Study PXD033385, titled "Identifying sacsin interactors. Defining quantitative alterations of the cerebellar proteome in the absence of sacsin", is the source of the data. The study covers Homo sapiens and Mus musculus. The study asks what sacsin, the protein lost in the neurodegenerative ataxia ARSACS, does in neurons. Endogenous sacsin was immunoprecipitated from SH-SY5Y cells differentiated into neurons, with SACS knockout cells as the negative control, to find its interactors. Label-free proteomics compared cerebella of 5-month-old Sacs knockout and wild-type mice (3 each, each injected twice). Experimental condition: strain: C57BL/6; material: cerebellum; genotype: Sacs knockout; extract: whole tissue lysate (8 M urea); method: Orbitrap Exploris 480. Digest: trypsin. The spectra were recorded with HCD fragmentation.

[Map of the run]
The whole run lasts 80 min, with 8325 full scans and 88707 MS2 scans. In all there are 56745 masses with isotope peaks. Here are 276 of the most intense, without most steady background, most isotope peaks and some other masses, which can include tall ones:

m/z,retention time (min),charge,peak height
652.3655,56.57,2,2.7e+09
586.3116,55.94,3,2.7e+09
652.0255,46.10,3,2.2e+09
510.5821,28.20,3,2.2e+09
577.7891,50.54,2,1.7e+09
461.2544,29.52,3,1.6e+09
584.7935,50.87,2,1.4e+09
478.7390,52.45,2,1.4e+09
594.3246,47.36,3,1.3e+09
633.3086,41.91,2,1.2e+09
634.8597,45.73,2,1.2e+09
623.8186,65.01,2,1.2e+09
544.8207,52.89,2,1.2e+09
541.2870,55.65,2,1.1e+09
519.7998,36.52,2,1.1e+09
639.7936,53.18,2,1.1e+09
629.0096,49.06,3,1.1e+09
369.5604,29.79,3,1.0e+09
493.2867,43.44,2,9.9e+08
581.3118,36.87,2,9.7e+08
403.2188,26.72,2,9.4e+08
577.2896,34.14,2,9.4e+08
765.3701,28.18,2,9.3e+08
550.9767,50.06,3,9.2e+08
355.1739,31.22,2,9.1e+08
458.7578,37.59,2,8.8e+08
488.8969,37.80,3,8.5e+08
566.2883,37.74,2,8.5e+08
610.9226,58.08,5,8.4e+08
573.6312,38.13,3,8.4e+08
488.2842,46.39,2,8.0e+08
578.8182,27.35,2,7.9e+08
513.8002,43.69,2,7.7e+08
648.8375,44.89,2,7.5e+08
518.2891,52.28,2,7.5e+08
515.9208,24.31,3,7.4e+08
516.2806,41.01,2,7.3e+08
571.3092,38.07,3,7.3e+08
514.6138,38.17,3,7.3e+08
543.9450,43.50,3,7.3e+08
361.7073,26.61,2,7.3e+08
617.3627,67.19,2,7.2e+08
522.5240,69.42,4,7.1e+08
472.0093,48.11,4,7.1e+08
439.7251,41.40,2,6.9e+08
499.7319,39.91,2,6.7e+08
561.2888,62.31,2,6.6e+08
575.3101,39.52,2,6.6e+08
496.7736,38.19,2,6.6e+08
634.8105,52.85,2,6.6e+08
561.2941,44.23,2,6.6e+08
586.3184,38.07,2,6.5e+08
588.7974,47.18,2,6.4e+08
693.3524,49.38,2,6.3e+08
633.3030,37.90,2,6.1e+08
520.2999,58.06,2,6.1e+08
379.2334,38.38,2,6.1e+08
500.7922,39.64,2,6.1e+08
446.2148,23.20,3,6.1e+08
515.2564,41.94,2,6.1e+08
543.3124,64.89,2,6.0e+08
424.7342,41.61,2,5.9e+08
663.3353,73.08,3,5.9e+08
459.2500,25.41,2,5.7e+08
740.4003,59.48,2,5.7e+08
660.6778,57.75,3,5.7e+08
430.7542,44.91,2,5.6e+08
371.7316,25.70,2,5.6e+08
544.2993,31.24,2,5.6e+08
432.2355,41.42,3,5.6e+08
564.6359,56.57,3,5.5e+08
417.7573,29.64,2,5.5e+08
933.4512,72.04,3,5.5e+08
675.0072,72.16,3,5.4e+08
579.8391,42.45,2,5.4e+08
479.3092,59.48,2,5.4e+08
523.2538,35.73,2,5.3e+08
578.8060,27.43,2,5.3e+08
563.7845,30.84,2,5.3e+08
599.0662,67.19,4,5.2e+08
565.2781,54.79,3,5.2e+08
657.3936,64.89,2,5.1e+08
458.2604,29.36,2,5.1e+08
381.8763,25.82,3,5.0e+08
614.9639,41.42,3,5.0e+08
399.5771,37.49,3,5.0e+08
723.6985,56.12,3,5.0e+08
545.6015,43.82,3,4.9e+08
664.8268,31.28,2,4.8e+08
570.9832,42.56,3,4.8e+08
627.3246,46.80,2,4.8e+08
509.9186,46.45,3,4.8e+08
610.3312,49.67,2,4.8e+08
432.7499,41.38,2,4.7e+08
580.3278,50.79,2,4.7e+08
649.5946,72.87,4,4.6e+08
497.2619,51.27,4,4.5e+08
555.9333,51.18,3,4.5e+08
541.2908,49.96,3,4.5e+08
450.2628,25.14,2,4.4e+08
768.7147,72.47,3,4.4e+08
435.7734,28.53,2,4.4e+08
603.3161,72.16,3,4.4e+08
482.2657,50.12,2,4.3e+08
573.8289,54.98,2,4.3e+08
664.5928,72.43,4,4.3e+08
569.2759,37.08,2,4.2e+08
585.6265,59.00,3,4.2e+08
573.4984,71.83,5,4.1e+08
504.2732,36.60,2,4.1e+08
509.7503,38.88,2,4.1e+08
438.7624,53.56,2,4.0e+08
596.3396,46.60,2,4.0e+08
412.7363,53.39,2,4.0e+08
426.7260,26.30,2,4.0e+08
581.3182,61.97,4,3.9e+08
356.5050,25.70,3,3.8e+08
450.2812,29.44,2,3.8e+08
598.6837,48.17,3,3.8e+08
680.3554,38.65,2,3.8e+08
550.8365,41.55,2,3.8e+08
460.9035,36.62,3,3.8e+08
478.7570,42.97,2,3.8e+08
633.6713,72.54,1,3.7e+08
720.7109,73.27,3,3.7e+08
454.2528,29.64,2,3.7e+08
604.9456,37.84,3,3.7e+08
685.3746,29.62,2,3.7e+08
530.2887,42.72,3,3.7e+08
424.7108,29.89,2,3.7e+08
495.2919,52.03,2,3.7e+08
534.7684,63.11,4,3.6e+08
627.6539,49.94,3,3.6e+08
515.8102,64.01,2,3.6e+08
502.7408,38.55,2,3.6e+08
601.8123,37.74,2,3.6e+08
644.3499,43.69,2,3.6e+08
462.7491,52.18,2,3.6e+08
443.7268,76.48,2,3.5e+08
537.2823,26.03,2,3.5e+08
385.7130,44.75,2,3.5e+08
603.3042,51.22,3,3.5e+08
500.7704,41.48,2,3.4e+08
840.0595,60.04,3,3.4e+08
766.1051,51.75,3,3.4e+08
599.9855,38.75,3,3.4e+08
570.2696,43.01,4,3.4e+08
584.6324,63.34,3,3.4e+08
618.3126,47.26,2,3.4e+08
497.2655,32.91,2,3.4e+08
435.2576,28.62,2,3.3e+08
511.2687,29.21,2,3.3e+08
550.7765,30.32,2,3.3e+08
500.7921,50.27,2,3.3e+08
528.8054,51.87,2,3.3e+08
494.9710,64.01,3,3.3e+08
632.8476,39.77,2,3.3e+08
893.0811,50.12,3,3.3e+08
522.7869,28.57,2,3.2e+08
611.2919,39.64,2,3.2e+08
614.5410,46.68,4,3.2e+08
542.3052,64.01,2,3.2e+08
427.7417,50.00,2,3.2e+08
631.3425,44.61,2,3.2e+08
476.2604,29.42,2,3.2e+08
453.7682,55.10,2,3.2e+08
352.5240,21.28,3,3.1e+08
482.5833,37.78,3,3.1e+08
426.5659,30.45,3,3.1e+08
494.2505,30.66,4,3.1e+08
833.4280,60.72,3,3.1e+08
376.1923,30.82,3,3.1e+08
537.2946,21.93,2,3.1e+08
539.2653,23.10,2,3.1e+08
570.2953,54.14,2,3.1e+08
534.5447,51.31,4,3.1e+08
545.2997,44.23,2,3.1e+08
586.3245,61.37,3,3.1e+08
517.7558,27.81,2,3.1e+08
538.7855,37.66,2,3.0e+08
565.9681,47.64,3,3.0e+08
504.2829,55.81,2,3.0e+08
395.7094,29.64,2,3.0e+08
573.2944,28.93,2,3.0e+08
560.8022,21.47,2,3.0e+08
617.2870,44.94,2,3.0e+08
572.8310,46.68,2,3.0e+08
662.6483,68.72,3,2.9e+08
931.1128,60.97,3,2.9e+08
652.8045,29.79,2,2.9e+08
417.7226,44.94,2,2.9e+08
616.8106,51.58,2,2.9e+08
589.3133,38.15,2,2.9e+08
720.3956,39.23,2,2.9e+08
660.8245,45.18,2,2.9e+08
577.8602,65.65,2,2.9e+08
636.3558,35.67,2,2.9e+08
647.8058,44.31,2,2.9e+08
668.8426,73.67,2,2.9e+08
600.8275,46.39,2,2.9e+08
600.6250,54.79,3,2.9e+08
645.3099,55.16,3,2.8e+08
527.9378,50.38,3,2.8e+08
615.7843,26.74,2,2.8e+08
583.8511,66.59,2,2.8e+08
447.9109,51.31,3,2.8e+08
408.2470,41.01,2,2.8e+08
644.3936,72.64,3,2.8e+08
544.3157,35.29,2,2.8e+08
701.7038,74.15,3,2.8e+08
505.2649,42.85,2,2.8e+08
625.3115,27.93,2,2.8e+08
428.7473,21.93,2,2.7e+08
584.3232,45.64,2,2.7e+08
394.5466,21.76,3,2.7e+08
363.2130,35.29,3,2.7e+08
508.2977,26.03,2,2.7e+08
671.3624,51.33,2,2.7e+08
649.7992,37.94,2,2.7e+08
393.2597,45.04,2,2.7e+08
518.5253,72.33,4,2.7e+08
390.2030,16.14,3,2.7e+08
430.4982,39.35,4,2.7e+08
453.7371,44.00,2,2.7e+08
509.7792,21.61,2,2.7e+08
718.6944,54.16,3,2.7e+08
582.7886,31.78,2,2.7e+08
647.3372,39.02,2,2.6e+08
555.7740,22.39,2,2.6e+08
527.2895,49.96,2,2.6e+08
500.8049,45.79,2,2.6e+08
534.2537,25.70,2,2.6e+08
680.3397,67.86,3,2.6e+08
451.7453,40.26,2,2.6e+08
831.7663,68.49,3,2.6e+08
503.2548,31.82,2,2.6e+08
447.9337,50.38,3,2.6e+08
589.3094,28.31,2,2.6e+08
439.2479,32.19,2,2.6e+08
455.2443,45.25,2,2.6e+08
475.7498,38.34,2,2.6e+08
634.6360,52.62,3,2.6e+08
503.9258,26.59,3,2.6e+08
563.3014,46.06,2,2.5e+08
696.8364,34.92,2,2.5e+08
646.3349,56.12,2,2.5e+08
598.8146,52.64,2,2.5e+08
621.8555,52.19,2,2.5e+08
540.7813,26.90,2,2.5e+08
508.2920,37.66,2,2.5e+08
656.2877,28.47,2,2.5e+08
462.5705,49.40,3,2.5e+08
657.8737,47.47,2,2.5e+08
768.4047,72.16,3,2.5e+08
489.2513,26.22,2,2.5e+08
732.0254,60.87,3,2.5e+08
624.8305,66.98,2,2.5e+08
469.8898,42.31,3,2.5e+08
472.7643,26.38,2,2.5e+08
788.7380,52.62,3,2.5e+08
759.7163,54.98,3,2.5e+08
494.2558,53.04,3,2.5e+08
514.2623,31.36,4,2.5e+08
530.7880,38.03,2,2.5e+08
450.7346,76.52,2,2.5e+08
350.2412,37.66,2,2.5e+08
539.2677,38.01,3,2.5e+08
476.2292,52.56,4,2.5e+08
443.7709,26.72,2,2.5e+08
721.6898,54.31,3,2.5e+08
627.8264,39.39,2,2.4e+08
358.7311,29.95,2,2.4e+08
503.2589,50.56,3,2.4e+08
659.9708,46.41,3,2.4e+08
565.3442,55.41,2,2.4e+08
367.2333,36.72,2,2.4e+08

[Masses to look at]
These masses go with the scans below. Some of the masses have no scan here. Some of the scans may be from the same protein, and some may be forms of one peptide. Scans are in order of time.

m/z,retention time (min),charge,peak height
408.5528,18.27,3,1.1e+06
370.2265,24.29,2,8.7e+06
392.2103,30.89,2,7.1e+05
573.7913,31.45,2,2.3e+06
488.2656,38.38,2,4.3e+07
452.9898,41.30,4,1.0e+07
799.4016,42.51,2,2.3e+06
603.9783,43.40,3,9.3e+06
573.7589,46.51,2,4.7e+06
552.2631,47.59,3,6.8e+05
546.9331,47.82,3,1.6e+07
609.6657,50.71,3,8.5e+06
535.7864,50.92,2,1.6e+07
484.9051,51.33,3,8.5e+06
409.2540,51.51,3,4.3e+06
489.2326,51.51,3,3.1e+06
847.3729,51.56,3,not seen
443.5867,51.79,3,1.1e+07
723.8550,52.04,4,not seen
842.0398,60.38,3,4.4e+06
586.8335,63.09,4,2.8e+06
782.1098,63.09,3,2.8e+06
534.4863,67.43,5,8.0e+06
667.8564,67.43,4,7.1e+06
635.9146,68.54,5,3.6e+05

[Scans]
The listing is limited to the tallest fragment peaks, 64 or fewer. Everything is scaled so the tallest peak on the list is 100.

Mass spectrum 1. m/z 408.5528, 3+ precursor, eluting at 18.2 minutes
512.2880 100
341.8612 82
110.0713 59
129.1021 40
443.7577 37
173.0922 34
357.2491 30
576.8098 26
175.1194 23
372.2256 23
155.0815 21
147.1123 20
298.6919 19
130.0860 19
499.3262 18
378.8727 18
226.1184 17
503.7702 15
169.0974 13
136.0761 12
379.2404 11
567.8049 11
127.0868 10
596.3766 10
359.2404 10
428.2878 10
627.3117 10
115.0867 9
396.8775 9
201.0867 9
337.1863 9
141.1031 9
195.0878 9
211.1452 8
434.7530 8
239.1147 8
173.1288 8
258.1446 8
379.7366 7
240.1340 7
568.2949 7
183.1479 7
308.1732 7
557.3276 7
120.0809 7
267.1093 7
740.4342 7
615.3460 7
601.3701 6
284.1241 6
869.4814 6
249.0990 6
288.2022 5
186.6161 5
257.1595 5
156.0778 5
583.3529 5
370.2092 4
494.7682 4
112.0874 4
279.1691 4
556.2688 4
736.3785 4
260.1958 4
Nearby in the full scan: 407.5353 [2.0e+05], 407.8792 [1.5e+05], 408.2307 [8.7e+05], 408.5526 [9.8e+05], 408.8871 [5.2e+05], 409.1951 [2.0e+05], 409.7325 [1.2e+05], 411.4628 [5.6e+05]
Peak annotations: y1 = 175.1194, y2 = 288.2022, y3 = 359.2404, y5 = 601.3701, y6++ = 379.2404, y7++ = 443.7577, y8++ = 512.2880, y8+++ = 341.8612, y9++ = 576.8098, b2 = 201.0867, y5-H2O = 583.3529, y6-NH3 = 740.4342, y7-NH3 = 869.4814, y7-H2O++ = 434.7530, y8-NH3++ = 503.7702, y9-H2O++ = 567.8049, y9-NH3++ = 568.2949, a2 = 173.0922, EH-CO internal = 239.1147, EH-H2O internal = 249.0990, EH internal = 267.1093, immonium H = 110.0713, immonium R-NH3 = 112.0874
Proposed sequence: AEHERELALR 99%
Protein: Spectrin beta chain, non-erythrocytic 1 (Sptbn1, Q62261) (or a close relative)
Probably mixed in: AKGPESGPAAPLK [z=3] - y1 = 147.1123, b3 = 257.1595, y2 = 260.1958, y3 = 357.2491, y4 = 428.2878, y5 = 499.3262, y6 = 596.3766, b7 = 627.3117

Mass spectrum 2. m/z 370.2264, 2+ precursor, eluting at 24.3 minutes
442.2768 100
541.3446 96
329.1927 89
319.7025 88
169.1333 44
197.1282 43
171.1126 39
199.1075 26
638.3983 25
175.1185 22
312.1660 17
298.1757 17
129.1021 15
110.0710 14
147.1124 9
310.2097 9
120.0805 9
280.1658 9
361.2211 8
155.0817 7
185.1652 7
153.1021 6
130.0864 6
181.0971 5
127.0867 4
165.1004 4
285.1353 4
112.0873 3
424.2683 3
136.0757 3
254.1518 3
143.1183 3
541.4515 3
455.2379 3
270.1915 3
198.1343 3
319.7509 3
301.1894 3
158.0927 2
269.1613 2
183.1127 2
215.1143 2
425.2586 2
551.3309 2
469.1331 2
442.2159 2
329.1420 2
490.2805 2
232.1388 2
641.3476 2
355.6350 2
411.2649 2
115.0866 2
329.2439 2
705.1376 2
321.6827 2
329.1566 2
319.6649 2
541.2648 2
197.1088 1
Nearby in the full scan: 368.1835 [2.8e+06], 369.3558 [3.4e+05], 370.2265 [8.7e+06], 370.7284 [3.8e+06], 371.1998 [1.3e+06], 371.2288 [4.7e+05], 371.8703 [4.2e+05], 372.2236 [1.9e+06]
Peak annotations: y1 = 175.1185, y2 = 232.1388, y3 = 329.1927, y4 = 442.2768, y5 = 541.3446, y6 = 638.3983, y6++ = 319.7025, b2 = 199.1075, b3 = 298.1757, y1-NH3 = 158.0927, y2-NH3 = 215.1143, y3-NH3 = 312.1660, y4-H2O = 424.2683, b2-H2O = 181.0971, b3-H2O = 280.1658, a2 = 171.1126, precursor-H2O++ = 361.2211, PG-CO internal = 127.0867, PG internal = 155.0817, PV-CO internal = 169.1333, PV internal = 197.1282, PVL internal = 310.2097, immonium R-NH3 = 112.0873
Proposed sequence: TPVLPGR 99%
Protein: Metabotropic glycine receptor (Gpr158, Q8C419)

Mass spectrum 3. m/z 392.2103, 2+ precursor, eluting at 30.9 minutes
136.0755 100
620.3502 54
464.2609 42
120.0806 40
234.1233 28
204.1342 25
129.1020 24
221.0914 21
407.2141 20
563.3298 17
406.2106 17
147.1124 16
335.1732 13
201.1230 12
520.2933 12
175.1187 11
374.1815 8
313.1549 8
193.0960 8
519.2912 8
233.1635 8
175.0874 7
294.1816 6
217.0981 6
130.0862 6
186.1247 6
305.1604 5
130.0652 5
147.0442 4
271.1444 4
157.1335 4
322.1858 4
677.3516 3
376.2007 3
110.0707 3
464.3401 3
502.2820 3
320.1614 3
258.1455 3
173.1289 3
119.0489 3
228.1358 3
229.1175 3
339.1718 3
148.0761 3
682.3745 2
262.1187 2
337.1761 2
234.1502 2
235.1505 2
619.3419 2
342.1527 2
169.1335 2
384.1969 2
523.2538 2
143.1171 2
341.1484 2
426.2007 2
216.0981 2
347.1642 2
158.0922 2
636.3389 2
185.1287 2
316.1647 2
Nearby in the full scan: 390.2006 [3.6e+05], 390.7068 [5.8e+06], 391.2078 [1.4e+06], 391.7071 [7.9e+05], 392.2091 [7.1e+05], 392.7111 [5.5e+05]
Peak annotations: y1 = 175.1187, y2 = 322.1858, y4 = 464.2609, y5 = 563.3298, y6 = 620.3502, b2 = 221.0914, b3 = 320.1614, y1-NH3 = 158.0922, y2-NH3 = 305.1604, y3-NH3 = 376.2007, a2 = 193.0960, GVA internal = 228.1358, immonium F = 120.0806, immonium Y = 136.0755
Proposed sequence: YGVAAFR 95%
Protein: Regulator of G-protein signaling 8 (Rgs8, Q8BXT1)

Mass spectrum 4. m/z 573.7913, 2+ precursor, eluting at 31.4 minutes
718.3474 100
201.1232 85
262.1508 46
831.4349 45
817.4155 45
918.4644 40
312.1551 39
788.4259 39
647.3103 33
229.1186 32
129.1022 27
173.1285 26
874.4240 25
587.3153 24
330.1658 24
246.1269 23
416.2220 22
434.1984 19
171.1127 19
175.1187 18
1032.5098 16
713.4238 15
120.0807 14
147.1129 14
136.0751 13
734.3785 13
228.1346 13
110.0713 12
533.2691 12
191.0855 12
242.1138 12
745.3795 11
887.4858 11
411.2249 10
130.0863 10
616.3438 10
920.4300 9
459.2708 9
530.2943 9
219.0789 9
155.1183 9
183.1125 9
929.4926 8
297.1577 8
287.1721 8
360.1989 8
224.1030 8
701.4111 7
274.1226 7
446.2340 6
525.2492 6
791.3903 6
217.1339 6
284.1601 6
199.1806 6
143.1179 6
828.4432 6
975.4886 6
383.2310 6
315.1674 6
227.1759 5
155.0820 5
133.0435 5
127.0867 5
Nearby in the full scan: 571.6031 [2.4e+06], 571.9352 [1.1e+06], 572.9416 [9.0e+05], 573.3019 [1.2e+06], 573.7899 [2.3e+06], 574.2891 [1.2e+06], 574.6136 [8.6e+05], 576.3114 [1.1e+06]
Peak annotations: y1 = 175.1187, y2 = 262.1508, y4 = 434.1984, y5 = 533.2691, y6 = 647.3103, y7 = 718.3474, y8 = 817.4155, y9 = 918.4644, b2 = 229.1186, b3 = 330.1658, b3-H2O = 312.1551, b4-H2O = 411.2249, a2 = 201.1232
Proposed sequence: DLTVANVGDSR 99%
Protein: Protein phosphatase 1L (Ppm1l, Q8BHN0)
Probably mixed in: LGGSPFGPAGTGK [z=2] - y1 = 147.1129, b2 = 171.1127, b3 = 228.1346, b4 = 315.1674, y6 = 530.2943, y7 = 587.3153, y8 = 734.3785, y9 = 831.4349, y11 = 975.4886, y12 = 1032.5098

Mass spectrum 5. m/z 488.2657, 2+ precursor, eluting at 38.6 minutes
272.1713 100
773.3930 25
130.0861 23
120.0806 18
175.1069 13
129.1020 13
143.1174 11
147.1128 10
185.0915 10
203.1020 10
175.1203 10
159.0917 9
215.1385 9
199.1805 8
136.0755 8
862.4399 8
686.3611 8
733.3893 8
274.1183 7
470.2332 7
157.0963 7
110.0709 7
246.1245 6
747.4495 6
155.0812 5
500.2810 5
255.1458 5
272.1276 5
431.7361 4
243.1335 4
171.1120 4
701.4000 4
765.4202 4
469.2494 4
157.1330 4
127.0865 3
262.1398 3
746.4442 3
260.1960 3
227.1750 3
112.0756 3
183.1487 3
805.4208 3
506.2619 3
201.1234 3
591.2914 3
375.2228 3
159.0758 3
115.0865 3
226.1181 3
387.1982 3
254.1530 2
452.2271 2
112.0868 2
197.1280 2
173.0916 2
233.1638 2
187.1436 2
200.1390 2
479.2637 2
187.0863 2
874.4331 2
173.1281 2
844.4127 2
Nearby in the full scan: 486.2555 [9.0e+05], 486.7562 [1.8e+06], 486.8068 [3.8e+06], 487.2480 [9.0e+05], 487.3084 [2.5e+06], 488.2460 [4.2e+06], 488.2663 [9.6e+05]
Peak annotations: y1 = 147.1128, y2 = 262.1398, y3 = 375.2228, y4 = 506.2619, y6 = 733.3893, y7 = 862.4399, b2 = 243.1335, y1-H2O = 129.1020, y1-NH3 = 130.0861, y7-H2O = 844.4127, a2 = 215.1385
Proposed sequence: LENLMLDK 85%
Protein: RAC-beta serine/threonine-protein kinase (Akt2, Q60823) (or a close relative)

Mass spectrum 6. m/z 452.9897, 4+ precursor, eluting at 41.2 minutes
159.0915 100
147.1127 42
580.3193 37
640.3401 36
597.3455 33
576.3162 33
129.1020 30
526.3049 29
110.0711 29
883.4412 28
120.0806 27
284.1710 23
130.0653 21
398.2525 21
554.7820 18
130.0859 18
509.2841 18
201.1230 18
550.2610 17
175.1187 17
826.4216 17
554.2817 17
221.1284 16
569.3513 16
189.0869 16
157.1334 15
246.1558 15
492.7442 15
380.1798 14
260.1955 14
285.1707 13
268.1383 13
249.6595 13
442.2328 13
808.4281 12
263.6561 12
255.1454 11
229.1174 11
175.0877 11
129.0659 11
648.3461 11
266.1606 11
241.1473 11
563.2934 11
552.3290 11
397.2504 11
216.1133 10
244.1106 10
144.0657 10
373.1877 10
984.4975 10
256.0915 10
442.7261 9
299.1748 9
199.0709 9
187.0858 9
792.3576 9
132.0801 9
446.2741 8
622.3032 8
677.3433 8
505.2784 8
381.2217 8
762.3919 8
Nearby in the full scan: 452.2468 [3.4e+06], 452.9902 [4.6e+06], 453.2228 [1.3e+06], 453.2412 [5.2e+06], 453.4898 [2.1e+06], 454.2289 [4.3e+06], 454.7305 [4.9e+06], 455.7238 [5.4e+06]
Peak annotations: y1 = 147.1127, y2 = 284.1710, y3 = 397.2504, y5 = 640.3401, y6 = 826.4216, y7 = 883.4412, y7++ = 442.2328, y8 = 984.4975, y8++ = 492.7442, y9++ = 550.2610, b2 = 285.1707, b3 = 398.2525, b4 = 526.3049, b4++ = 263.6561, b5 = 597.3455, b5++ = 299.1748, y1-H2O = 129.1020, y1-NH3 = 130.0859, y2-H2O = 266.1606, b2-NH3 = 268.1383, b3-NH3 = 381.2217, b4-NH3 = 509.2841, b4-NH3++ = 255.1454, b5-NH3 = 580.3193, b7-NH3 = 808.4281, a5 = 569.3513, LD-CO internal = 201.1230, LD internal = 229.1174, immonium H = 110.0711, immonium W = 159.0915
Proposed sequence: QRLQALDTGWNELHK 99%
Protein: Spectrin beta chain, non-erythrocytic 1 (Sptbn1, Q62261)

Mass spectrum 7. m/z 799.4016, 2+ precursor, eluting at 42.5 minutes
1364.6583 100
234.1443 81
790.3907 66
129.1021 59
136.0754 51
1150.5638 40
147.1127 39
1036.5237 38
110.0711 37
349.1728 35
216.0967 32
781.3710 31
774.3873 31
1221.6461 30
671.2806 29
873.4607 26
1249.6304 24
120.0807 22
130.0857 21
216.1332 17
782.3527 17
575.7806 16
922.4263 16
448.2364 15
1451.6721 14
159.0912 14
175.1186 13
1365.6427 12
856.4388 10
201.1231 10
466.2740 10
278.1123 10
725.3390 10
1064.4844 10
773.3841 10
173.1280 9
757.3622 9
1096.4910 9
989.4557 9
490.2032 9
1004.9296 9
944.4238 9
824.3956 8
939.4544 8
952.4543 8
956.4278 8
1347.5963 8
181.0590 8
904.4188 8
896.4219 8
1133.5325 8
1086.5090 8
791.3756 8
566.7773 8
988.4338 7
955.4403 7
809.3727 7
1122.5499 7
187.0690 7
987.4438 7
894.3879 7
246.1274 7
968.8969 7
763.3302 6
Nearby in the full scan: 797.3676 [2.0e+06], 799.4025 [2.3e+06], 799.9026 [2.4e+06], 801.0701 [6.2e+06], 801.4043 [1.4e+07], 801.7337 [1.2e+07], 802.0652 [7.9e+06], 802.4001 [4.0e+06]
Peak annotations: y1 = 147.1127, y2 = 234.1443, y3 = 349.1728, y4 = 448.2364, y6 = 725.3390, y8 = 939.4544, y9 = 1086.5090, b6 = 774.3873, b7 = 873.4607, b8 = 1036.5237, b9 = 1150.5638, b9++ = 575.7806, b10 = 1249.6304, b11 = 1364.6583, b12 = 1451.6721, y1-H2O = 129.1021, y1-NH3 = 130.0857, y2-H2O = 216.1332, y8-NH3 = 922.4263, b6-NH3 = 757.3622, b7-NH3 = 856.4388, b9-NH3 = 1133.5325, b9-H2O++ = 566.7773, precursor-H2O++ = 790.3907, YN internal = 278.1123, immonium F = 120.0807, immonium Y = 136.0754
Proposed sequence: QNLRFDVYNVDSK 99%
Protein: Copine-9 (Cpne9, Q1RLL3)

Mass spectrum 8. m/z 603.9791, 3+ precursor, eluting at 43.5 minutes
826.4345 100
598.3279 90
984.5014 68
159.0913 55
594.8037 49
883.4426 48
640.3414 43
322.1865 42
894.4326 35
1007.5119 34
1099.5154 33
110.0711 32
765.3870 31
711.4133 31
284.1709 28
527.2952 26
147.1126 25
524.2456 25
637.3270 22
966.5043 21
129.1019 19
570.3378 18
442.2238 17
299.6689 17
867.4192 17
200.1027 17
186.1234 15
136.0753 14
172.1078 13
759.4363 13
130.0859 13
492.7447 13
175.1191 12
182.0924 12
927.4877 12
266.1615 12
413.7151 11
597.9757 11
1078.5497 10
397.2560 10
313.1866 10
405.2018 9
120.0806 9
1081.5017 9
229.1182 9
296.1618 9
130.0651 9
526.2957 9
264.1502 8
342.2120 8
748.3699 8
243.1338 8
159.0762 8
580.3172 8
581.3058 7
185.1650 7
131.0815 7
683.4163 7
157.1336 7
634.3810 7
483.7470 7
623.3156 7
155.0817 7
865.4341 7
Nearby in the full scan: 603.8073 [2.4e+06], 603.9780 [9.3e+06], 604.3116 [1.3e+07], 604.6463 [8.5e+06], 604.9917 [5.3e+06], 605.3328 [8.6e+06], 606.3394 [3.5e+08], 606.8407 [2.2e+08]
Against scan 6, this peptide measures about 0.99 Da heavier. The peaks in common include that scan's y1, y2, y3, y5, y7, y7++ and y8++. Moved by the same mass, divided by the ion's charge: that scan's b4 to 527.2952, b4++ to 264.1502, b5 to 598.3279, b5++ to 299.6689.
Peak annotations: y1 = 147.1126, y2 = 284.1709, y3 = 397.2560, y4 = 526.2957, y5 = 640.3414, y6++ = 413.7151, y7 = 883.4426, y7++ = 442.2238, y8++ = 492.7447, y9 = 1099.5154, b4 = 527.2952, b4++ = 264.1502, b5 = 598.3279, b5++ = 299.6689, b6 = 711.4133, b7 = 826.4345, b8 = 927.4877, b9 = 984.5014, y1-H2O = 129.1019, y1-NH3 = 130.0859, y2-H2O = 266.1615, y5-NH3 = 623.3156, y6-NH3++ = 405.2018, y7-H2O = 865.4341, y9-H2O = 1081.5017, b5-H2O = 580.3172, b5-NH3 = 581.3058, b9-H2O = 966.5043, b9-H2O++ = 483.7470, a5 = 570.3378, a6 = 683.4163, precursor-H2O+++ = 597.9757, TG-CO internal = 131.0815, TG internal = 159.0762, QA-CO internal = 172.1078, QA internal = 200.1027, LD internal = 229.1182, EL internal = 243.1338, LQA internal = 313.1866, immonium H = 110.0711, immonium W = 159.0913
Proposed sequence: Q(deam)RLQALDTGWNELHK 55%; else QRLQ(deam)ALDTGWNELHK 35%
The site of the modification is ambiguous.
Protein: Spectrin beta chain, non-erythrocytic 1 (Sptbn1, Q62261)

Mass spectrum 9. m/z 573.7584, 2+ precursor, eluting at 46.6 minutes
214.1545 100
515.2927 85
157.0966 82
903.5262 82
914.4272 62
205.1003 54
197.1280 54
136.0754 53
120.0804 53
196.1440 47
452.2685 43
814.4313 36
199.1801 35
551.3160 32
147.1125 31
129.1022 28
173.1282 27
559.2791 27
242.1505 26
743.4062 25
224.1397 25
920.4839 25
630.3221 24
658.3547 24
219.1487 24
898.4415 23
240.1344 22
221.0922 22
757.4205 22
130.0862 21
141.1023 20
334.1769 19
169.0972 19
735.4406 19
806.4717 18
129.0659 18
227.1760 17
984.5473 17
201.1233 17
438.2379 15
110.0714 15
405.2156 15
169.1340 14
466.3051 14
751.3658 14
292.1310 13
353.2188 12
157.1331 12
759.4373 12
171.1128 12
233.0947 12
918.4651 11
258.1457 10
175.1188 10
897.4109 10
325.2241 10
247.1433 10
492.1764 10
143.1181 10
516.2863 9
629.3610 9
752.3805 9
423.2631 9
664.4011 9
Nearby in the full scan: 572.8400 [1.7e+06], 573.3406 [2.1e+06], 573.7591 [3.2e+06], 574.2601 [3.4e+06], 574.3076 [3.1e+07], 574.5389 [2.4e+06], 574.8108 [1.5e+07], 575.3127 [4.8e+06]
Peak annotations: y1 = 147.1125, y3 = 423.2631, y7 = 914.4272, b2 = 233.0947, y1-H2O = 129.1022, y1-NH3 = 130.0862, y5-H2O++ = 334.1769, y7-NH3 = 897.4109, a2 = 205.1003, immonium F = 120.0804, immonium Y = 136.0754
Proposed sequence: TMNDFDYLK 90%
Protein: RAC-beta serine/threonine-protein kinase (Akt2, Q60823) (or a close relative)
Probably mixed in: YGLALDPVSGR [z=2] - y1 = 175.1188, b2 = 221.0922, b4 = 405.2156, y5 = 515.2927, y6 = 630.3221, y7 = 743.4062, y10 = 984.5473

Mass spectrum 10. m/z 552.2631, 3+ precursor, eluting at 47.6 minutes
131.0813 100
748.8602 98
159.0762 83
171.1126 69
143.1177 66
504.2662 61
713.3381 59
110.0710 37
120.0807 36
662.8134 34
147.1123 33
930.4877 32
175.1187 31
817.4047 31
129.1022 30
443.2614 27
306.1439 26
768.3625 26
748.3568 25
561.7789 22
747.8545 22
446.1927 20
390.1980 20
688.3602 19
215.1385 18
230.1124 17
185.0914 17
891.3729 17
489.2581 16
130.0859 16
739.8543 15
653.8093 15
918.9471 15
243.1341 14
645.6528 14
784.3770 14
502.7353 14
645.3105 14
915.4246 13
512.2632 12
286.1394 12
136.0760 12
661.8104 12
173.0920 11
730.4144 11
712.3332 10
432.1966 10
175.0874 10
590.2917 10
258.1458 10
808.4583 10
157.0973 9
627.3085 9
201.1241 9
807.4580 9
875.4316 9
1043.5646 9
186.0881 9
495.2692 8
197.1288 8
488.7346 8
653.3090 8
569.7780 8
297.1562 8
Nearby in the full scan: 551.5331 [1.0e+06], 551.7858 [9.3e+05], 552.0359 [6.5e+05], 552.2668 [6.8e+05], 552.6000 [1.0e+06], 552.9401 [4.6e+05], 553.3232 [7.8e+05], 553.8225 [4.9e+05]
Peak annotations: y1 = 175.1187, y8++ = 504.2662, y9++ = 561.7789, y10++ = 662.8134, y11++ = 713.3381, y12++ = 748.8602, y13++ = 784.3770, b2 = 159.0762, b3 = 230.1124, y10-H2O++ = 653.8093, y12-H2O++ = 739.8543, a2 = 131.0813, AT internal = 173.0920, LE-CO internal = 215.1385, LE internal = 243.1341, FSA internal = 306.1439, immonium F = 120.0807
Proposed sequence: SAATW(ox)DERFSALER 70%
Protein: Spectrin beta chain, non-erythrocytic 1 (Sptbn1, Q62261), if the peptide is right

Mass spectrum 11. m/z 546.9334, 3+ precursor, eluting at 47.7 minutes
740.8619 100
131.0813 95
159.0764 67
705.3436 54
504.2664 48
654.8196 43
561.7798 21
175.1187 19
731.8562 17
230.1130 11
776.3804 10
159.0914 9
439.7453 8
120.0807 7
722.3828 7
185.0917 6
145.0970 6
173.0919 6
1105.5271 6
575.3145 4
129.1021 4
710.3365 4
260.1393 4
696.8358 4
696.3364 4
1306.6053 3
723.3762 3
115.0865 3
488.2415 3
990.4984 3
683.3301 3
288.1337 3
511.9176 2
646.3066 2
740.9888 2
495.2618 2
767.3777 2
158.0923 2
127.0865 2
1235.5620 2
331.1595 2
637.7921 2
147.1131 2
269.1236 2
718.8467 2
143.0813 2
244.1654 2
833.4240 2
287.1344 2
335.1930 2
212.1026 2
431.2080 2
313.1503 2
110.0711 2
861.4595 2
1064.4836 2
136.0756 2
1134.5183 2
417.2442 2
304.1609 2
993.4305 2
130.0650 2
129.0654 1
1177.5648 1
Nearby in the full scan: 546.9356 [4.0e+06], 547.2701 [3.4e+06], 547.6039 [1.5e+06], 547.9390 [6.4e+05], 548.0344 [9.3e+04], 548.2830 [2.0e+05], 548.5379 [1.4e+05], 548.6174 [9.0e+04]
Peak annotations: y1 = 175.1187, y2 = 304.1609, y3 = 417.2442, y5 = 575.3145, y6 = 722.3828, y7++ = 439.7453, y8++ = 504.2664, y9++ = 561.7798, y10++ = 654.8196, y11++ = 705.3436, y12++ = 740.8619, y13++ = 776.3804, b2 = 159.0764, b3 = 230.1130, b4 = 331.1595, b9 = 1064.4836, y1-NH3 = 158.0923, y2-NH3 = 287.1344, y7-NH3 = 861.4595, y8-NH3 = 990.4984, y8-H2O++ = 495.2618, y9-NH3 = 1105.5271, y10-NH3++ = 646.3066, y11-H2O++ = 696.3364, y11-NH3++ = 696.8358, y12-H2O++ = 731.8562, y13-H2O++ = 767.3777, b3-H2O = 212.1026, b4-H2O = 313.1503, a2 = 131.0813, AA-CO internal = 115.0865, AA internal = 143.0813, AT-CO internal = 145.0970, AT internal = 173.0919, TW-CO internal = 260.1393, TW internal = 288.1337, immonium F = 120.0807, immonium W = 159.0914
Proposed sequence: SAATWDERFSALER 99%
Protein: Spectrin beta chain, non-erythrocytic 1 (Sptbn1, Q62261)

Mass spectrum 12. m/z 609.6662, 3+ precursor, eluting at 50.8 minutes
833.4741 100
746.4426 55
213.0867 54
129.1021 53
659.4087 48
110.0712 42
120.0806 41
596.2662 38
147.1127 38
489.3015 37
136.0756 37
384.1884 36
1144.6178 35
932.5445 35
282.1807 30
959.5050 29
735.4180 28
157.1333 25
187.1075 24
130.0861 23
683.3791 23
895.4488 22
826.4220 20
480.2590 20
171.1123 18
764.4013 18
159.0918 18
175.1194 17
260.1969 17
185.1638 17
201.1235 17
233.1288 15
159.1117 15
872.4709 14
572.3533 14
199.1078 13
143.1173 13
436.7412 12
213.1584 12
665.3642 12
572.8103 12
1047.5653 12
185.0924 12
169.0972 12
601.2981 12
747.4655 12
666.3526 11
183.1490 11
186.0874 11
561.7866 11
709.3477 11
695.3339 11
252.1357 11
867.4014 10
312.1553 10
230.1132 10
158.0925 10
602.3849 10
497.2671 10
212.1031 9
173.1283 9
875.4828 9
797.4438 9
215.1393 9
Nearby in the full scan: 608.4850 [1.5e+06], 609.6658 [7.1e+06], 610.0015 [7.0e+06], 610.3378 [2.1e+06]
Peak annotations: y1 = 147.1127, y2 = 260.1969, y4 = 489.3015, y5 = 602.3849, y6 = 659.4087, y7 = 746.4426, y8 = 833.4741, y9 = 932.5445, y10 = 1047.5653, y11 = 1144.6178, y11++ = 572.8103, y13++ = 665.3642, y15++ = 764.4013, b2 = 187.1075, b7 = 683.3791, b9 = 895.4488, y1-H2O = 129.1021, y1-NH3 = 130.0861, b2-H2O = 169.0972, b3-H2O = 282.1807, b7-NH3 = 666.3526, a2 = 159.1117, GI-CO internal = 143.1173, AN-CO internal = 158.0925, GI internal = 171.1123, SL-CO internal = 173.1283, PD-CO internal = 185.0924, AN internal = 186.0874, PT internal = 199.1078, SL internal = 201.1235, NP internal = 212.1031, PD internal = 213.0867, IT internal = 215.1393, TQ internal = 230.1132, PDV internal = 312.1553, PTAN internal = 384.1884, PTANPD internal = 596.2662
Proposed sequence: VSLPTANPDVSSGITQIK 99%
Protein: Metabotropic glycine receptor (Gpr158, Q8C419)

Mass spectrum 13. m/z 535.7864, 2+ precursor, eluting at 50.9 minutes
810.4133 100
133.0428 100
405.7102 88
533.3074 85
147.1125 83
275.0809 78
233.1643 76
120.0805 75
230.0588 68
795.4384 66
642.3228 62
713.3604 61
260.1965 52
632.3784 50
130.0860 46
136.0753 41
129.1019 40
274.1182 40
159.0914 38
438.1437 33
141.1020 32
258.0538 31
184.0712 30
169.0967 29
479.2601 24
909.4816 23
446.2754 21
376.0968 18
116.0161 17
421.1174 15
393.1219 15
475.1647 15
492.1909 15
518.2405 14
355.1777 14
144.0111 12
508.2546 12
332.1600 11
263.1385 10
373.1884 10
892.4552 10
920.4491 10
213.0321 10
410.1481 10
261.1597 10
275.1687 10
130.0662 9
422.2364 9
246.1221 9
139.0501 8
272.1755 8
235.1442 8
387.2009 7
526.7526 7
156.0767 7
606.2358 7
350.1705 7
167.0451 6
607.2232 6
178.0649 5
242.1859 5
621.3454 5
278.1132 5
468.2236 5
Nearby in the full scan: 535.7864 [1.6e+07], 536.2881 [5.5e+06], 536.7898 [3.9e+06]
Peak annotations: y1 = 147.1125, y3 = 275.1687, y4 = 422.2364, y5 = 479.2601, y6 = 642.3228, y7 = 713.3604, y8 = 810.4133, y8++ = 405.7102, b2 = 261.1597, y1-H2O = 129.1019, y1-NH3 = 130.0860, a2 = 233.1643, PAY internal = 332.1600, immonium F = 120.0805, immonium Y = 136.0753
Proposed sequence: LFPAYGFGAK 99%
Protein: Copine-9 (Cpne9, Q1RLL3)

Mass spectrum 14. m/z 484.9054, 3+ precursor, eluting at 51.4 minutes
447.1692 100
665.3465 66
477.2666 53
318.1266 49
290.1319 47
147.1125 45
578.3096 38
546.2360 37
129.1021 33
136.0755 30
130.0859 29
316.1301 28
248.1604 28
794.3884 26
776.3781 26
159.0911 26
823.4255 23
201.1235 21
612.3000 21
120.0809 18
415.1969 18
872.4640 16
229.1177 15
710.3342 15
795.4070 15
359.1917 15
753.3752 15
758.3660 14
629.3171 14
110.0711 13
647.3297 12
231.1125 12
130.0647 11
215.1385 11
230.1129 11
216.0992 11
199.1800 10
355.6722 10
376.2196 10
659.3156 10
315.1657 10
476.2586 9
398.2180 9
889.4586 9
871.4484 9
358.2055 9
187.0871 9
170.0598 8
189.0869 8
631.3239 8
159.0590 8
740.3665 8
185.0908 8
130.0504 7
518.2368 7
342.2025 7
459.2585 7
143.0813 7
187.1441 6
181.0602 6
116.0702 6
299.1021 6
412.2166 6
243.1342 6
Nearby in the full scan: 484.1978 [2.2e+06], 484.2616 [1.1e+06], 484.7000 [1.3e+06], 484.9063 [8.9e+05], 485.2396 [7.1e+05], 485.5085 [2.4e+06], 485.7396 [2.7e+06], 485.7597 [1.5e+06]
Peak annotations: y1 = 147.1125, y2 = 248.1604, y3 = 376.2196, y4 = 477.2666, y5 = 578.3096, y6 = 665.3465, y7 = 794.3884, b2 = 318.1266, b3 = 447.1692, b4 = 546.2360, b5 = 659.3156, y1-H2O = 129.1021, y1-NH3 = 130.0859, y2-NH3++ = 116.0702, y3-H2O = 358.2055, y3-NH3 = 359.1917, y4-H2O = 459.2585, y6-H2O = 647.3297, y7-H2O = 776.3781, y8-H2O = 889.4586, a2 = 290.1319, a5 = 631.3239, ST internal = 189.0869, EV-CO internal = 201.1235, LE-CO internal = 215.1385, EV internal = 229.1177, TQ internal = 230.1129, LE internal = 243.1342, WE internal = 316.1301, EVL internal = 342.2025, WEV internal = 415.1969, immonium W = 159.0911
Proposed sequence: MWEVLESTTQTK 99%
Protein: Spectrin beta chain, non-erythrocytic 1 (Sptbn1, Q62261)

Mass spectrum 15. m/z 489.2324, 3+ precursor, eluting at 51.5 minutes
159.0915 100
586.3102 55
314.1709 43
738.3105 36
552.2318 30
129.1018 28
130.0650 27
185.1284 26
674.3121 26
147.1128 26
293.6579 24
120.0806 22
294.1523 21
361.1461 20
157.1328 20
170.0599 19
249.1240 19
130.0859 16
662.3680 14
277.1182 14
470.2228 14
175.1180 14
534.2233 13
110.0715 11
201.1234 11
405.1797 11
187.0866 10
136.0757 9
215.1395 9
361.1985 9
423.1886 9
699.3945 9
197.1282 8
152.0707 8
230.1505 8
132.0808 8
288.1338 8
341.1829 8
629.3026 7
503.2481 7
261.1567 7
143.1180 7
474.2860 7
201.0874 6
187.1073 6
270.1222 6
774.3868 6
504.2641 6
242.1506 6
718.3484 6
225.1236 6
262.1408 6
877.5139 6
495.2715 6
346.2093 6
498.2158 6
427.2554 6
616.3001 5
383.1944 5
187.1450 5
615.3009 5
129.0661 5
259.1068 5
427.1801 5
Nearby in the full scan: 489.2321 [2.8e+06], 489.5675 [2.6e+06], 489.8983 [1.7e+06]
Peak annotations: y1 = 147.1128, y2 = 294.1523, y3 = 423.1886, y4 = 552.2318, y5 = 738.3105, b2 = 185.1284, b3 = 314.1709, b4 = 427.2554, y1-H2O = 129.1018, y1-NH3 = 130.0859, y2-CH4SO = 230.1505, y2-NH3 = 277.1182, y3-H2O = 405.1797, y4-H2O = 534.2233, y5-CH4SO = 674.3121, y5-NH3++ = 361.1461, a2 = 157.1328, AE internal = 201.0874, IS internal = 201.1234, immonium W = 159.0915
Proposed sequence: LAEISDVWEEM(ox)K 99%
Protein: Spectrin beta chain, non-erythrocytic 1 (Sptbn1, Q62261)

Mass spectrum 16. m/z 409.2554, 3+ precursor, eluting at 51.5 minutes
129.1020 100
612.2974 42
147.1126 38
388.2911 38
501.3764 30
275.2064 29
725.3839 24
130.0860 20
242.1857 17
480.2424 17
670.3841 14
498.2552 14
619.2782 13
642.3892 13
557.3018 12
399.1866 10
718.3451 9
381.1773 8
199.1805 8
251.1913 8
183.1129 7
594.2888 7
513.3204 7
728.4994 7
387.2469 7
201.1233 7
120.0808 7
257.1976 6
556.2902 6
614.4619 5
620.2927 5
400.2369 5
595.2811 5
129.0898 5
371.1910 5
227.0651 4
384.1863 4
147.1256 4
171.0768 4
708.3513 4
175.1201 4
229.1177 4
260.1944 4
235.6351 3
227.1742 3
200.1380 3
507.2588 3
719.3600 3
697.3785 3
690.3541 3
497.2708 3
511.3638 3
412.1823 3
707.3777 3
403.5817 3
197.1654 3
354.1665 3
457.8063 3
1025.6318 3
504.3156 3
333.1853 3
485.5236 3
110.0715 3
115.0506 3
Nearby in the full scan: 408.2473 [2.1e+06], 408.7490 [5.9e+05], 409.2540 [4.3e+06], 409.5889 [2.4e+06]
Peak annotations: y1 = 147.1126, y2 = 275.2064, y3 = 388.2911, y4 = 501.3764, y4++ = 251.1913, y5 = 614.4619, y6 = 728.4994, y8++ = 457.8063, b2 = 229.1177, b4 = 399.1866, b5 = 498.2552, b6 = 612.2974, b7 = 725.3839, y1-H2O = 129.1020, y1-NH3 = 130.0860, y2-H2O = 257.1976, b4-H2O = 381.1773, b5-H2O = 480.2424, b6-H2O = 594.2888, b7-H2O = 707.3777, b7-NH3 = 708.3513, a2 = 201.1233, a4 = 371.1910, precursor-NH3+++ = 403.5817, T(-h2o)S internal = 171.0768, IL-CO internal = 199.1805, IL internal = 227.1742, LK internal = 242.1857, T(-h2o)SVN internal = 384.1863
Proposed sequence: DLT(-h2o)SVNILLKK 85%
Protein: Spectrin beta chain, non-erythrocytic 1 (Sptbn1, Q62261) (or a close relative)

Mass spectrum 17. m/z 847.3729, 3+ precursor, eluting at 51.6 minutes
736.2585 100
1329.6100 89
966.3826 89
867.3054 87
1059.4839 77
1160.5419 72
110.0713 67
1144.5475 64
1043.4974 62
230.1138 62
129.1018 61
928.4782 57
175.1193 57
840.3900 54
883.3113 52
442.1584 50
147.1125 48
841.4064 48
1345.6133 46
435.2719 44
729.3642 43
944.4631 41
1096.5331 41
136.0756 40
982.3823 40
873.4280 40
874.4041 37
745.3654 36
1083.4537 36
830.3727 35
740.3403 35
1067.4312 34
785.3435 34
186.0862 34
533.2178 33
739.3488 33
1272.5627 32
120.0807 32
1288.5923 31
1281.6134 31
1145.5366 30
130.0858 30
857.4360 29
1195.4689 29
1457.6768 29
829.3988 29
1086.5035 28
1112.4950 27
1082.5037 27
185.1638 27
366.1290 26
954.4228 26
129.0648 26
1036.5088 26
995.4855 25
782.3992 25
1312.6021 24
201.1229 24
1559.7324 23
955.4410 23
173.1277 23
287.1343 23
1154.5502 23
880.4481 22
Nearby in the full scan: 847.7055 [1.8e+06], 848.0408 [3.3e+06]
Peak annotations: y1 = 175.1193, y3 = 435.2719, y6 = 857.4360, y7 = 928.4782, y8 = 1043.4974, y9 = 1144.5475, y11 = 1329.6100, y12 = 1457.6768, y14++ = 829.3988, b7 = 883.3113, b7++ = 442.1584, b8 = 982.3823, y11-NH3 = 1312.6021, b9-H2O++ = 533.2178, TQG internal = 287.1343, immonium F = 120.0807, immonium Y = 136.0756
Proposed sequence: M(ox)RDM(ox)GEMVTQGQTDAQYMFLR 25%; else MRDM(ox)GEM(ox)VTQGQTDAQYMFLR 25%; else M(ox)RDMGEM(ox)VTQGQTDAQYMFLR 25%; else MRDMGEM(ox)VTQGQTDAQYM(ox)FLR 10%
The site of the modification is ambiguous.
Protein: Spectrin beta chain, non-erythrocytic 1 (Sptbn1, Q62261), if the peptide is right

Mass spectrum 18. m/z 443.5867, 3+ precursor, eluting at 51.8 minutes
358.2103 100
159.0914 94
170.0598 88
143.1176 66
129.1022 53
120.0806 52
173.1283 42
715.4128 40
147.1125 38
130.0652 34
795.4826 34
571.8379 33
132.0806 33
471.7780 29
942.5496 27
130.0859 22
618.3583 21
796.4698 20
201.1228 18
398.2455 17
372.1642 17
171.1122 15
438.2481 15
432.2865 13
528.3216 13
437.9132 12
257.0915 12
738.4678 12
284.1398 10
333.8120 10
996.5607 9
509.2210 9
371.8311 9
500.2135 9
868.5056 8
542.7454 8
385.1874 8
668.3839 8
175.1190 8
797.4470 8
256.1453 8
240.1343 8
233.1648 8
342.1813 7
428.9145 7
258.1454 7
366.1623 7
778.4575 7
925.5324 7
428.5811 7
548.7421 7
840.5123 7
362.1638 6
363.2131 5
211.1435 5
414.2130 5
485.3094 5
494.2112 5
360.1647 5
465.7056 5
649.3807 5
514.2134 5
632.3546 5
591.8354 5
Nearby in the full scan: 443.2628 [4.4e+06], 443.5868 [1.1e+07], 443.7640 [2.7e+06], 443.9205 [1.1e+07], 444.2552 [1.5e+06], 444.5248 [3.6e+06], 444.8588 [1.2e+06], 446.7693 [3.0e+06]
Peak annotations: y1 = 147.1125, y4 = 485.3094, y6 = 738.4678, y7 = 795.4826, y7++ = 398.2455, y8 = 942.5496, y8++ = 471.7780, y9++ = 528.3216, y10++ = 571.8379, y1-H2O = 129.1022, y1-NH3 = 130.0859, y2-NH3 = 258.1454, y7-NH3 = 778.4575, y8-NH3 = 925.5324, b7-NH3++ = 414.2130, precursor-NH3+++ = 437.9132, immonium F = 120.0806, immonium W = 159.0914, precursor-NH3+++ isotope = 438.2481
Proposed sequence: WSLFGPRPLQK 99%
Protein: Putative monooxygenase p33MONOX (P33monox, Q9DBN4)

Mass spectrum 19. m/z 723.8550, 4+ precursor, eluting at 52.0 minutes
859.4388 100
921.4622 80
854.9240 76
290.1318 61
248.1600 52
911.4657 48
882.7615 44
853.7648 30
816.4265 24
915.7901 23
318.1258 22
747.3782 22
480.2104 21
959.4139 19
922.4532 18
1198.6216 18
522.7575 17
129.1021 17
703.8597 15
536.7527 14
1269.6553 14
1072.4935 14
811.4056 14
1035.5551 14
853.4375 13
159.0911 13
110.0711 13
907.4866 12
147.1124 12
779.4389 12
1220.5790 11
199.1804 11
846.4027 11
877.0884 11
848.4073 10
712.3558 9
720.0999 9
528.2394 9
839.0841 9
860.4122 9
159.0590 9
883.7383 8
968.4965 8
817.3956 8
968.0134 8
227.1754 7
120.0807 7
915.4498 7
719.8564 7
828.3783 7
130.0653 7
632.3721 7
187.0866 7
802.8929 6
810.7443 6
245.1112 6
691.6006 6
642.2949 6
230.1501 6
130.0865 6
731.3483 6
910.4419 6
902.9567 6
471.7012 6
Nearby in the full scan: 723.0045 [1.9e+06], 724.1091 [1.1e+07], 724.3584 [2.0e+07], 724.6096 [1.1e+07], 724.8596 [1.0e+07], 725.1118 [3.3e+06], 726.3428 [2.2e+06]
Peak annotations: y1 = 147.1124, y2 = 248.1600, y5 = 632.3721, y6 = 779.4389, y8 = 1035.5551, y9 = 1198.6216, y10 = 1269.6553, y11++ = 703.8597, y12++ = 747.3782, y13++ = 811.4056, y14++ = 854.9240, y15++ = 911.4657, y16++ = 968.0134, y20+++ = 810.7443, y21+++ = 853.7648, y22+++ = 915.7901, y1-H2O = 129.1021, y1-NH3 = 130.0865, y2-H2O = 230.1501, y13-NH3++ = 802.8929, y14-NH3++ = 846.4027, y15-NH3++ = 902.9567, LL-CO internal = 199.1804, LL internal = 227.1754, immonium H = 110.0711, immonium F = 120.0807, immonium W = 159.0911
Proposed sequence: M(ox)WEN(-nh3)RQNLLSQSHAYQQFLRDTK 15%; else M(ox)WENRQN(-nh3)LLSQSHAYQQFLRDTK 15%; else M(ox)WENRQ(-nh3)NLLSQSHAYQQFLRDTK 5%
The site of the modification is ambiguous.
Protein: Spectrin beta chain, non-erythrocytic 1 (Sptbn1, Q62261), if the peptide is right

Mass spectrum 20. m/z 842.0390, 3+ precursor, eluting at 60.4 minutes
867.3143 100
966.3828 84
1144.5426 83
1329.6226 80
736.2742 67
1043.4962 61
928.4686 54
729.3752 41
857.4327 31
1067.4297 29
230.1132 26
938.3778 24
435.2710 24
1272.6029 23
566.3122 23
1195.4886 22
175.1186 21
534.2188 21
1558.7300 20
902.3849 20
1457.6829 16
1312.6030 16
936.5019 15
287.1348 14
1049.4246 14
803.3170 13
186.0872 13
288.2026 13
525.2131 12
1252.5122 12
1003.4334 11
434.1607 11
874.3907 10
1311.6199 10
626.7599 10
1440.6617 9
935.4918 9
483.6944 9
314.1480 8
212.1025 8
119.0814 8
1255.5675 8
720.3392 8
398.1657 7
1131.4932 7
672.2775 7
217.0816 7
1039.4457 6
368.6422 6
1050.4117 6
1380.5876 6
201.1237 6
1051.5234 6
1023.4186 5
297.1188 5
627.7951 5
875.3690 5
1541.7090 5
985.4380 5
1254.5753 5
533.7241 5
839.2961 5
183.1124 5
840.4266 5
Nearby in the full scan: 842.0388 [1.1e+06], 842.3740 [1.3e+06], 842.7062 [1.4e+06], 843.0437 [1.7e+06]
Peak annotations: y1 = 175.1186, y2 = 288.2026, y3 = 435.2710, y4 = 566.3122, y5 = 729.3752, y6 = 857.4327, y7 = 928.4686, y8 = 1043.4962, y9 = 1144.5426, y10 = 1272.6029, y11 = 1329.6226, y12 = 1457.6829, y13 = 1558.7300, b6 = 736.2742, b6++ = 368.6422, b7 = 867.3143, b7++ = 434.1607, b8 = 966.3828, b8++ = 483.6944, b9 = 1067.4297, b9++ = 534.2188, b10 = 1195.4886, b11 = 1252.5122, b11++ = 626.7599, y10-NH3 = 1255.5675, y10-H2O++ = 627.7951, y11-H2O = 1311.6199, y11-NH3 = 1312.6030, y12-NH3 = 1440.6617, y12-H2O++ = 720.3392, y13-NH3 = 1541.7090, b6-CH4SO = 672.2775, b7-CH4SO = 803.3170, b8-CH4SO = 902.3849, b9-CH4SO = 1003.4334, b9-H2O = 1049.4246, b9-NH3 = 1050.4117, b9-H2O++ = 525.2131, b10-CH4SO = 1131.4932, VT-H2O internal = 183.1124, QG internal = 186.0872, VT internal = 201.1237, TQ-H2O internal = 212.1025, TD internal = 217.0816, TQ internal = 230.1132, TQG internal = 287.1348, QGQ internal = 314.1480
Proposed sequence: MRDM(ox)GEMVTQGQTDAQYMFLR 60%; else M(ox)RDMGEMVTQGQTDAQYMFLR 35%
The site of the modification is ambiguous.
Protein: Spectrin beta chain, non-erythrocytic 1 (Sptbn1, Q62261)

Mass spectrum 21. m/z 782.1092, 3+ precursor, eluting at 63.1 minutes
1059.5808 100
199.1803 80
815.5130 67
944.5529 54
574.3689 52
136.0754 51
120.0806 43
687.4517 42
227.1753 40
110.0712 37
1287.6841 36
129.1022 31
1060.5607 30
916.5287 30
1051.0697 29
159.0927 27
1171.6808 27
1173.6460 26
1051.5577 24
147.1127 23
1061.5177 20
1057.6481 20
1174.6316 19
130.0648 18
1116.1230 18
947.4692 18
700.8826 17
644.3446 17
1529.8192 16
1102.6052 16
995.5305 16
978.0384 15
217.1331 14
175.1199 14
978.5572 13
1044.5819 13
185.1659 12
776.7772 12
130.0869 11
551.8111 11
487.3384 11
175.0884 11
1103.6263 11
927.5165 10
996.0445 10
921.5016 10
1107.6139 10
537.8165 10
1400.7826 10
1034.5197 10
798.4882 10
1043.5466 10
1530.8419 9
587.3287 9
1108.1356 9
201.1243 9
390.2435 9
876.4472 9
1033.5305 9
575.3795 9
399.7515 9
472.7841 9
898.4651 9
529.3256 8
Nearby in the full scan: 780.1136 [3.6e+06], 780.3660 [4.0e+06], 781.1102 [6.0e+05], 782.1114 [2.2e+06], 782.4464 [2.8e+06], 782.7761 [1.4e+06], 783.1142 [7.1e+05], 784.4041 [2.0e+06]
Peak annotations: y1 = 147.1127, y4 = 487.3384, y5 = 574.3689, y6 = 687.4517, y7 = 815.5130, y8 = 944.5529, y8++ = 472.7841, y9 = 1057.6481, y9++ = 529.3256, y10 = 1171.6808, y15++ = 921.5016, y16++ = 978.0384, y17++ = 1059.5808, y18++ = 1116.1230, b2 = 227.1753, b3 = 390.2435, b7 = 916.5287, b8 = 1102.6052, b8++ = 551.8111, b9 = 1173.6460, b9++ = 587.3287, b10 = 1287.6841, b10++ = 644.3446, b11 = 1400.7826, b11++ = 700.8826, b12 = 1529.8192, y1-H2O = 129.1022, y1-NH3 = 130.0869, y7-NH3 = 798.4882, y7-NH3++ = 399.7515, y8-NH3 = 927.5165, y17-NH3++ = 1051.0697, y18-NH3++ = 1107.6139, a2 = 199.1803, LS internal = 201.1243, immonium Y = 136.0754, immonium W = 159.0927
Proposed sequence: IIYIREQWANLEQLSAIRK 99%
Protein: Spectrin beta chain, non-erythrocytic 1 (Sptbn1, Q62261)

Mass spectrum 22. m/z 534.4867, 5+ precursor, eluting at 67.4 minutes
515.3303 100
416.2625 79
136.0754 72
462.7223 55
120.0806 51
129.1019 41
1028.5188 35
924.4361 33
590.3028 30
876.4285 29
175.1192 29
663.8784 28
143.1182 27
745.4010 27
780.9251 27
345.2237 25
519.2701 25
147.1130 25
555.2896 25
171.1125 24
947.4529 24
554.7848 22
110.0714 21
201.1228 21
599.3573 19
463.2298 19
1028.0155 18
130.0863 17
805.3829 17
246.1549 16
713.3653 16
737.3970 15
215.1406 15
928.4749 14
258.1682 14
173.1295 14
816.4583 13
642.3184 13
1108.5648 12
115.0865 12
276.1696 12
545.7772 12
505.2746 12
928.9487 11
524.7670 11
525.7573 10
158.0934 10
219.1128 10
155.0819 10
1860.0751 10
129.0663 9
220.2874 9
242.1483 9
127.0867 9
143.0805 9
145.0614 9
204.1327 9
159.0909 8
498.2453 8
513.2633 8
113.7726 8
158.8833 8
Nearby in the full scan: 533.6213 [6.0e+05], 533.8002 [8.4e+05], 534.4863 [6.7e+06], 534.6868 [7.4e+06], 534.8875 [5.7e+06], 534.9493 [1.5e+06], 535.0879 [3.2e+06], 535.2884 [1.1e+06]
Peak annotations: y1 = 175.1192, y2 = 246.1549, y3 = 345.2237, y4 = 416.2625, y5 = 515.3303, y5++ = 258.1682, y11++ = 599.3573, y12++ = 663.8784, y13++ = 745.4010, y14++ = 780.9251, y15++ = 816.4583, b8 = 924.4361, b8++ = 462.7223, b9++ = 519.2701, b10 = 1108.5648, b10++ = 554.7848, b11++ = 590.3028, b16++ = 928.4749, b18++ = 1028.0155, y1-NH3 = 158.0934, b10-H2O++ = 545.7772, AA-CO internal = 115.0865, AA internal = 143.0805, AV-CO internal = 143.1182, AV internal = 171.1125, AVA internal = 242.1483, immonium H = 110.0714, immonium Y = 136.0754, b10++ isotope = 555.2896, b18++ isotope = 1028.5188
Proposed sequence: KHEAIETDIAAYEERVQAVVAVAR 99%
Protein: Spectrin beta chain, non-erythrocytic 1 (Sptbn1, Q62261)

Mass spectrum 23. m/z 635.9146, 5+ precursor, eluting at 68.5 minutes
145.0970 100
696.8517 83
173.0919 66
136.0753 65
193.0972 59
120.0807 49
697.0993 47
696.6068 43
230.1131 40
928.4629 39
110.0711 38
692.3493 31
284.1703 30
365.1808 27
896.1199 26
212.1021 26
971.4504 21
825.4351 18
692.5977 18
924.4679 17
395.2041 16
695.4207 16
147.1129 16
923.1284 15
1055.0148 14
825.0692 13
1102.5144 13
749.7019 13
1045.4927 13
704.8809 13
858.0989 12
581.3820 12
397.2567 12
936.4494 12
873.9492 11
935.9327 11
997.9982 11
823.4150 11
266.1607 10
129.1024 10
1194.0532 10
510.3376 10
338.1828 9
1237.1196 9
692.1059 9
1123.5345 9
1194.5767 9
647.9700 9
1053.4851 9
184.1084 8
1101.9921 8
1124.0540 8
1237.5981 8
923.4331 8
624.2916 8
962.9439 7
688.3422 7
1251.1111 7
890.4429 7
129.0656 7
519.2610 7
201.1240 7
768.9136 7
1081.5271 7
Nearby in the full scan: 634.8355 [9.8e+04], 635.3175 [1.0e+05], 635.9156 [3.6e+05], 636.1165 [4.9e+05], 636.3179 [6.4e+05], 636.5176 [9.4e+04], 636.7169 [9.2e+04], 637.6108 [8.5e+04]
Peak annotations: y1 = 147.1129, y2 = 284.1703, y3 = 397.2567, y4 = 510.3376, y5 = 581.3820, y6 = 695.4207, y14++ = 823.4150, y15++ = 873.9492, y16++ = 924.4679, y17++ = 997.9982, y18++ = 1055.0148, y19++ = 1123.5345, y21++ = 1237.1196, y21+++ = 825.0692, y22+++ = 858.0989, y23+++ = 896.1199, y24+++ = 928.4629, b2 = 173.0919, b3 = 230.1131, y1-H2O = 129.1024, y2-H2O = 266.1607, b3-H2O = 212.1021, a2 = 145.0970, AG internal = 129.0656, immonium H = 110.0711, immonium F = 120.0807, immonium Y = 136.0753
Proposed sequence: TAGYPNVNIHNFTTSWRDGMAFNALIHK 99%
Protein: Spectrin beta chain, non-erythrocytic 1 (Sptbn1, Q62261)

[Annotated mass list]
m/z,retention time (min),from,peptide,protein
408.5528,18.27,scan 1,AEHERELALR,Sptbn1 (or a close relative)
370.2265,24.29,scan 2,TPVLPGR,Gpr158
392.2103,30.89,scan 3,YGVAAFR,Rgs8
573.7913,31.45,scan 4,DLTVANVGDSR,Ppm1l
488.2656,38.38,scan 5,LENLMLDK,Akt2 (or a close relative)
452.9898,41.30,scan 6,QRLQALDTGWNELHK,Sptbn1
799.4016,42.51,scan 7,QNLRFDVYNVDSK,Cpne9
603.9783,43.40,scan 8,Q(deam)RLQALDTGWNELHK (site uncertain),Sptbn1
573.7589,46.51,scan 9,TMNDFDYLK,Akt2 (or a close relative)
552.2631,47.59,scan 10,SAATW(ox)DERFSALER (uncertain),"Sptbn1, if the peptide is right"
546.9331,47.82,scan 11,SAATWDERFSALER,Sptbn1
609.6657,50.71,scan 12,VSLPTANPDVSSGITQIK,Gpr158
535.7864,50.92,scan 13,LFPAYGFGAK,Cpne9
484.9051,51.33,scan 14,MWEVLESTTQTK,Sptbn1
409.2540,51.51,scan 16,DLT(-h2o)SVNILLKK,Sptbn1 (or a close relative)
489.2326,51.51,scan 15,LAEISDVWEEM(ox)K,Sptbn1
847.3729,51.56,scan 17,M(ox)RDM(ox)GEMVTQGQTDAQYMFLR (only a guess),"Sptbn1, if the peptide is right"
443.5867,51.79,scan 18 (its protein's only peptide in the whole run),WSLFGPRPLQK,P33monox (rests on one peptide)
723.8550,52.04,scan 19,M(ox)WEN(-nh3)RQNLLSQSHAYQQFLRDTK (only a guess),"Sptbn1, if the peptide is right"
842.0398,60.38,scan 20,MRDM(ox)GEMVTQGQTDAQYMFLR (site uncertain),Sptbn1
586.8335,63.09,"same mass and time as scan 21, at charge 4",IIYIREQWANLEQLSAIRK,Sptbn1
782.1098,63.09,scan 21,IIYIREQWANLEQLSAIRK,Sptbn1
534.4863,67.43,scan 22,KHEAIETDIAAYEERVQAVVAVAR,Sptbn1
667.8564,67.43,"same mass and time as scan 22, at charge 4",KHEAIETDIAAYEERVQAVVAVAR,Sptbn1
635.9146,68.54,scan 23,TAGYPNVNIHNFTTSWRDGMAFNALIHK,Sptbn1

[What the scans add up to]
- Scans 1, 6, 8, 11, 14, 15, 16, 20, 21, 22 and 23: 10 peptides of Spectrin beta chain, non-erythrocytic 1 (Sptbn1, Q62261). These scans cover residues 187-214, 402-411, 463-486, 719-737, 1037-1048, 1121-1156, 1361-1372, 1411-1421 and 2065-2078 of its 2363 residues. 2 of the peptides could also come from a close relative. Scans 10, 17 and 19 may belong here too.
- Scans 2 and 12: 2 peptides of Metabotropic glycine receptor (Gpr158, Q8C419). These scans cover residues 975-992 and 1086-1092 of its 1200 residues.
- Scans 5 and 9: 2 peptides of RAC-beta serine/threonine-protein kinase (Akt2, Q60823). These scans cover residues 148-156 and 278-285 of its 481 residues. Each could also come from a close relative.
- Scans 7 and 13: 2 peptides of Copine-9 (Cpne9, Q1RLL3). These scans cover residues 81-93 and 349-358 of its 553 residues.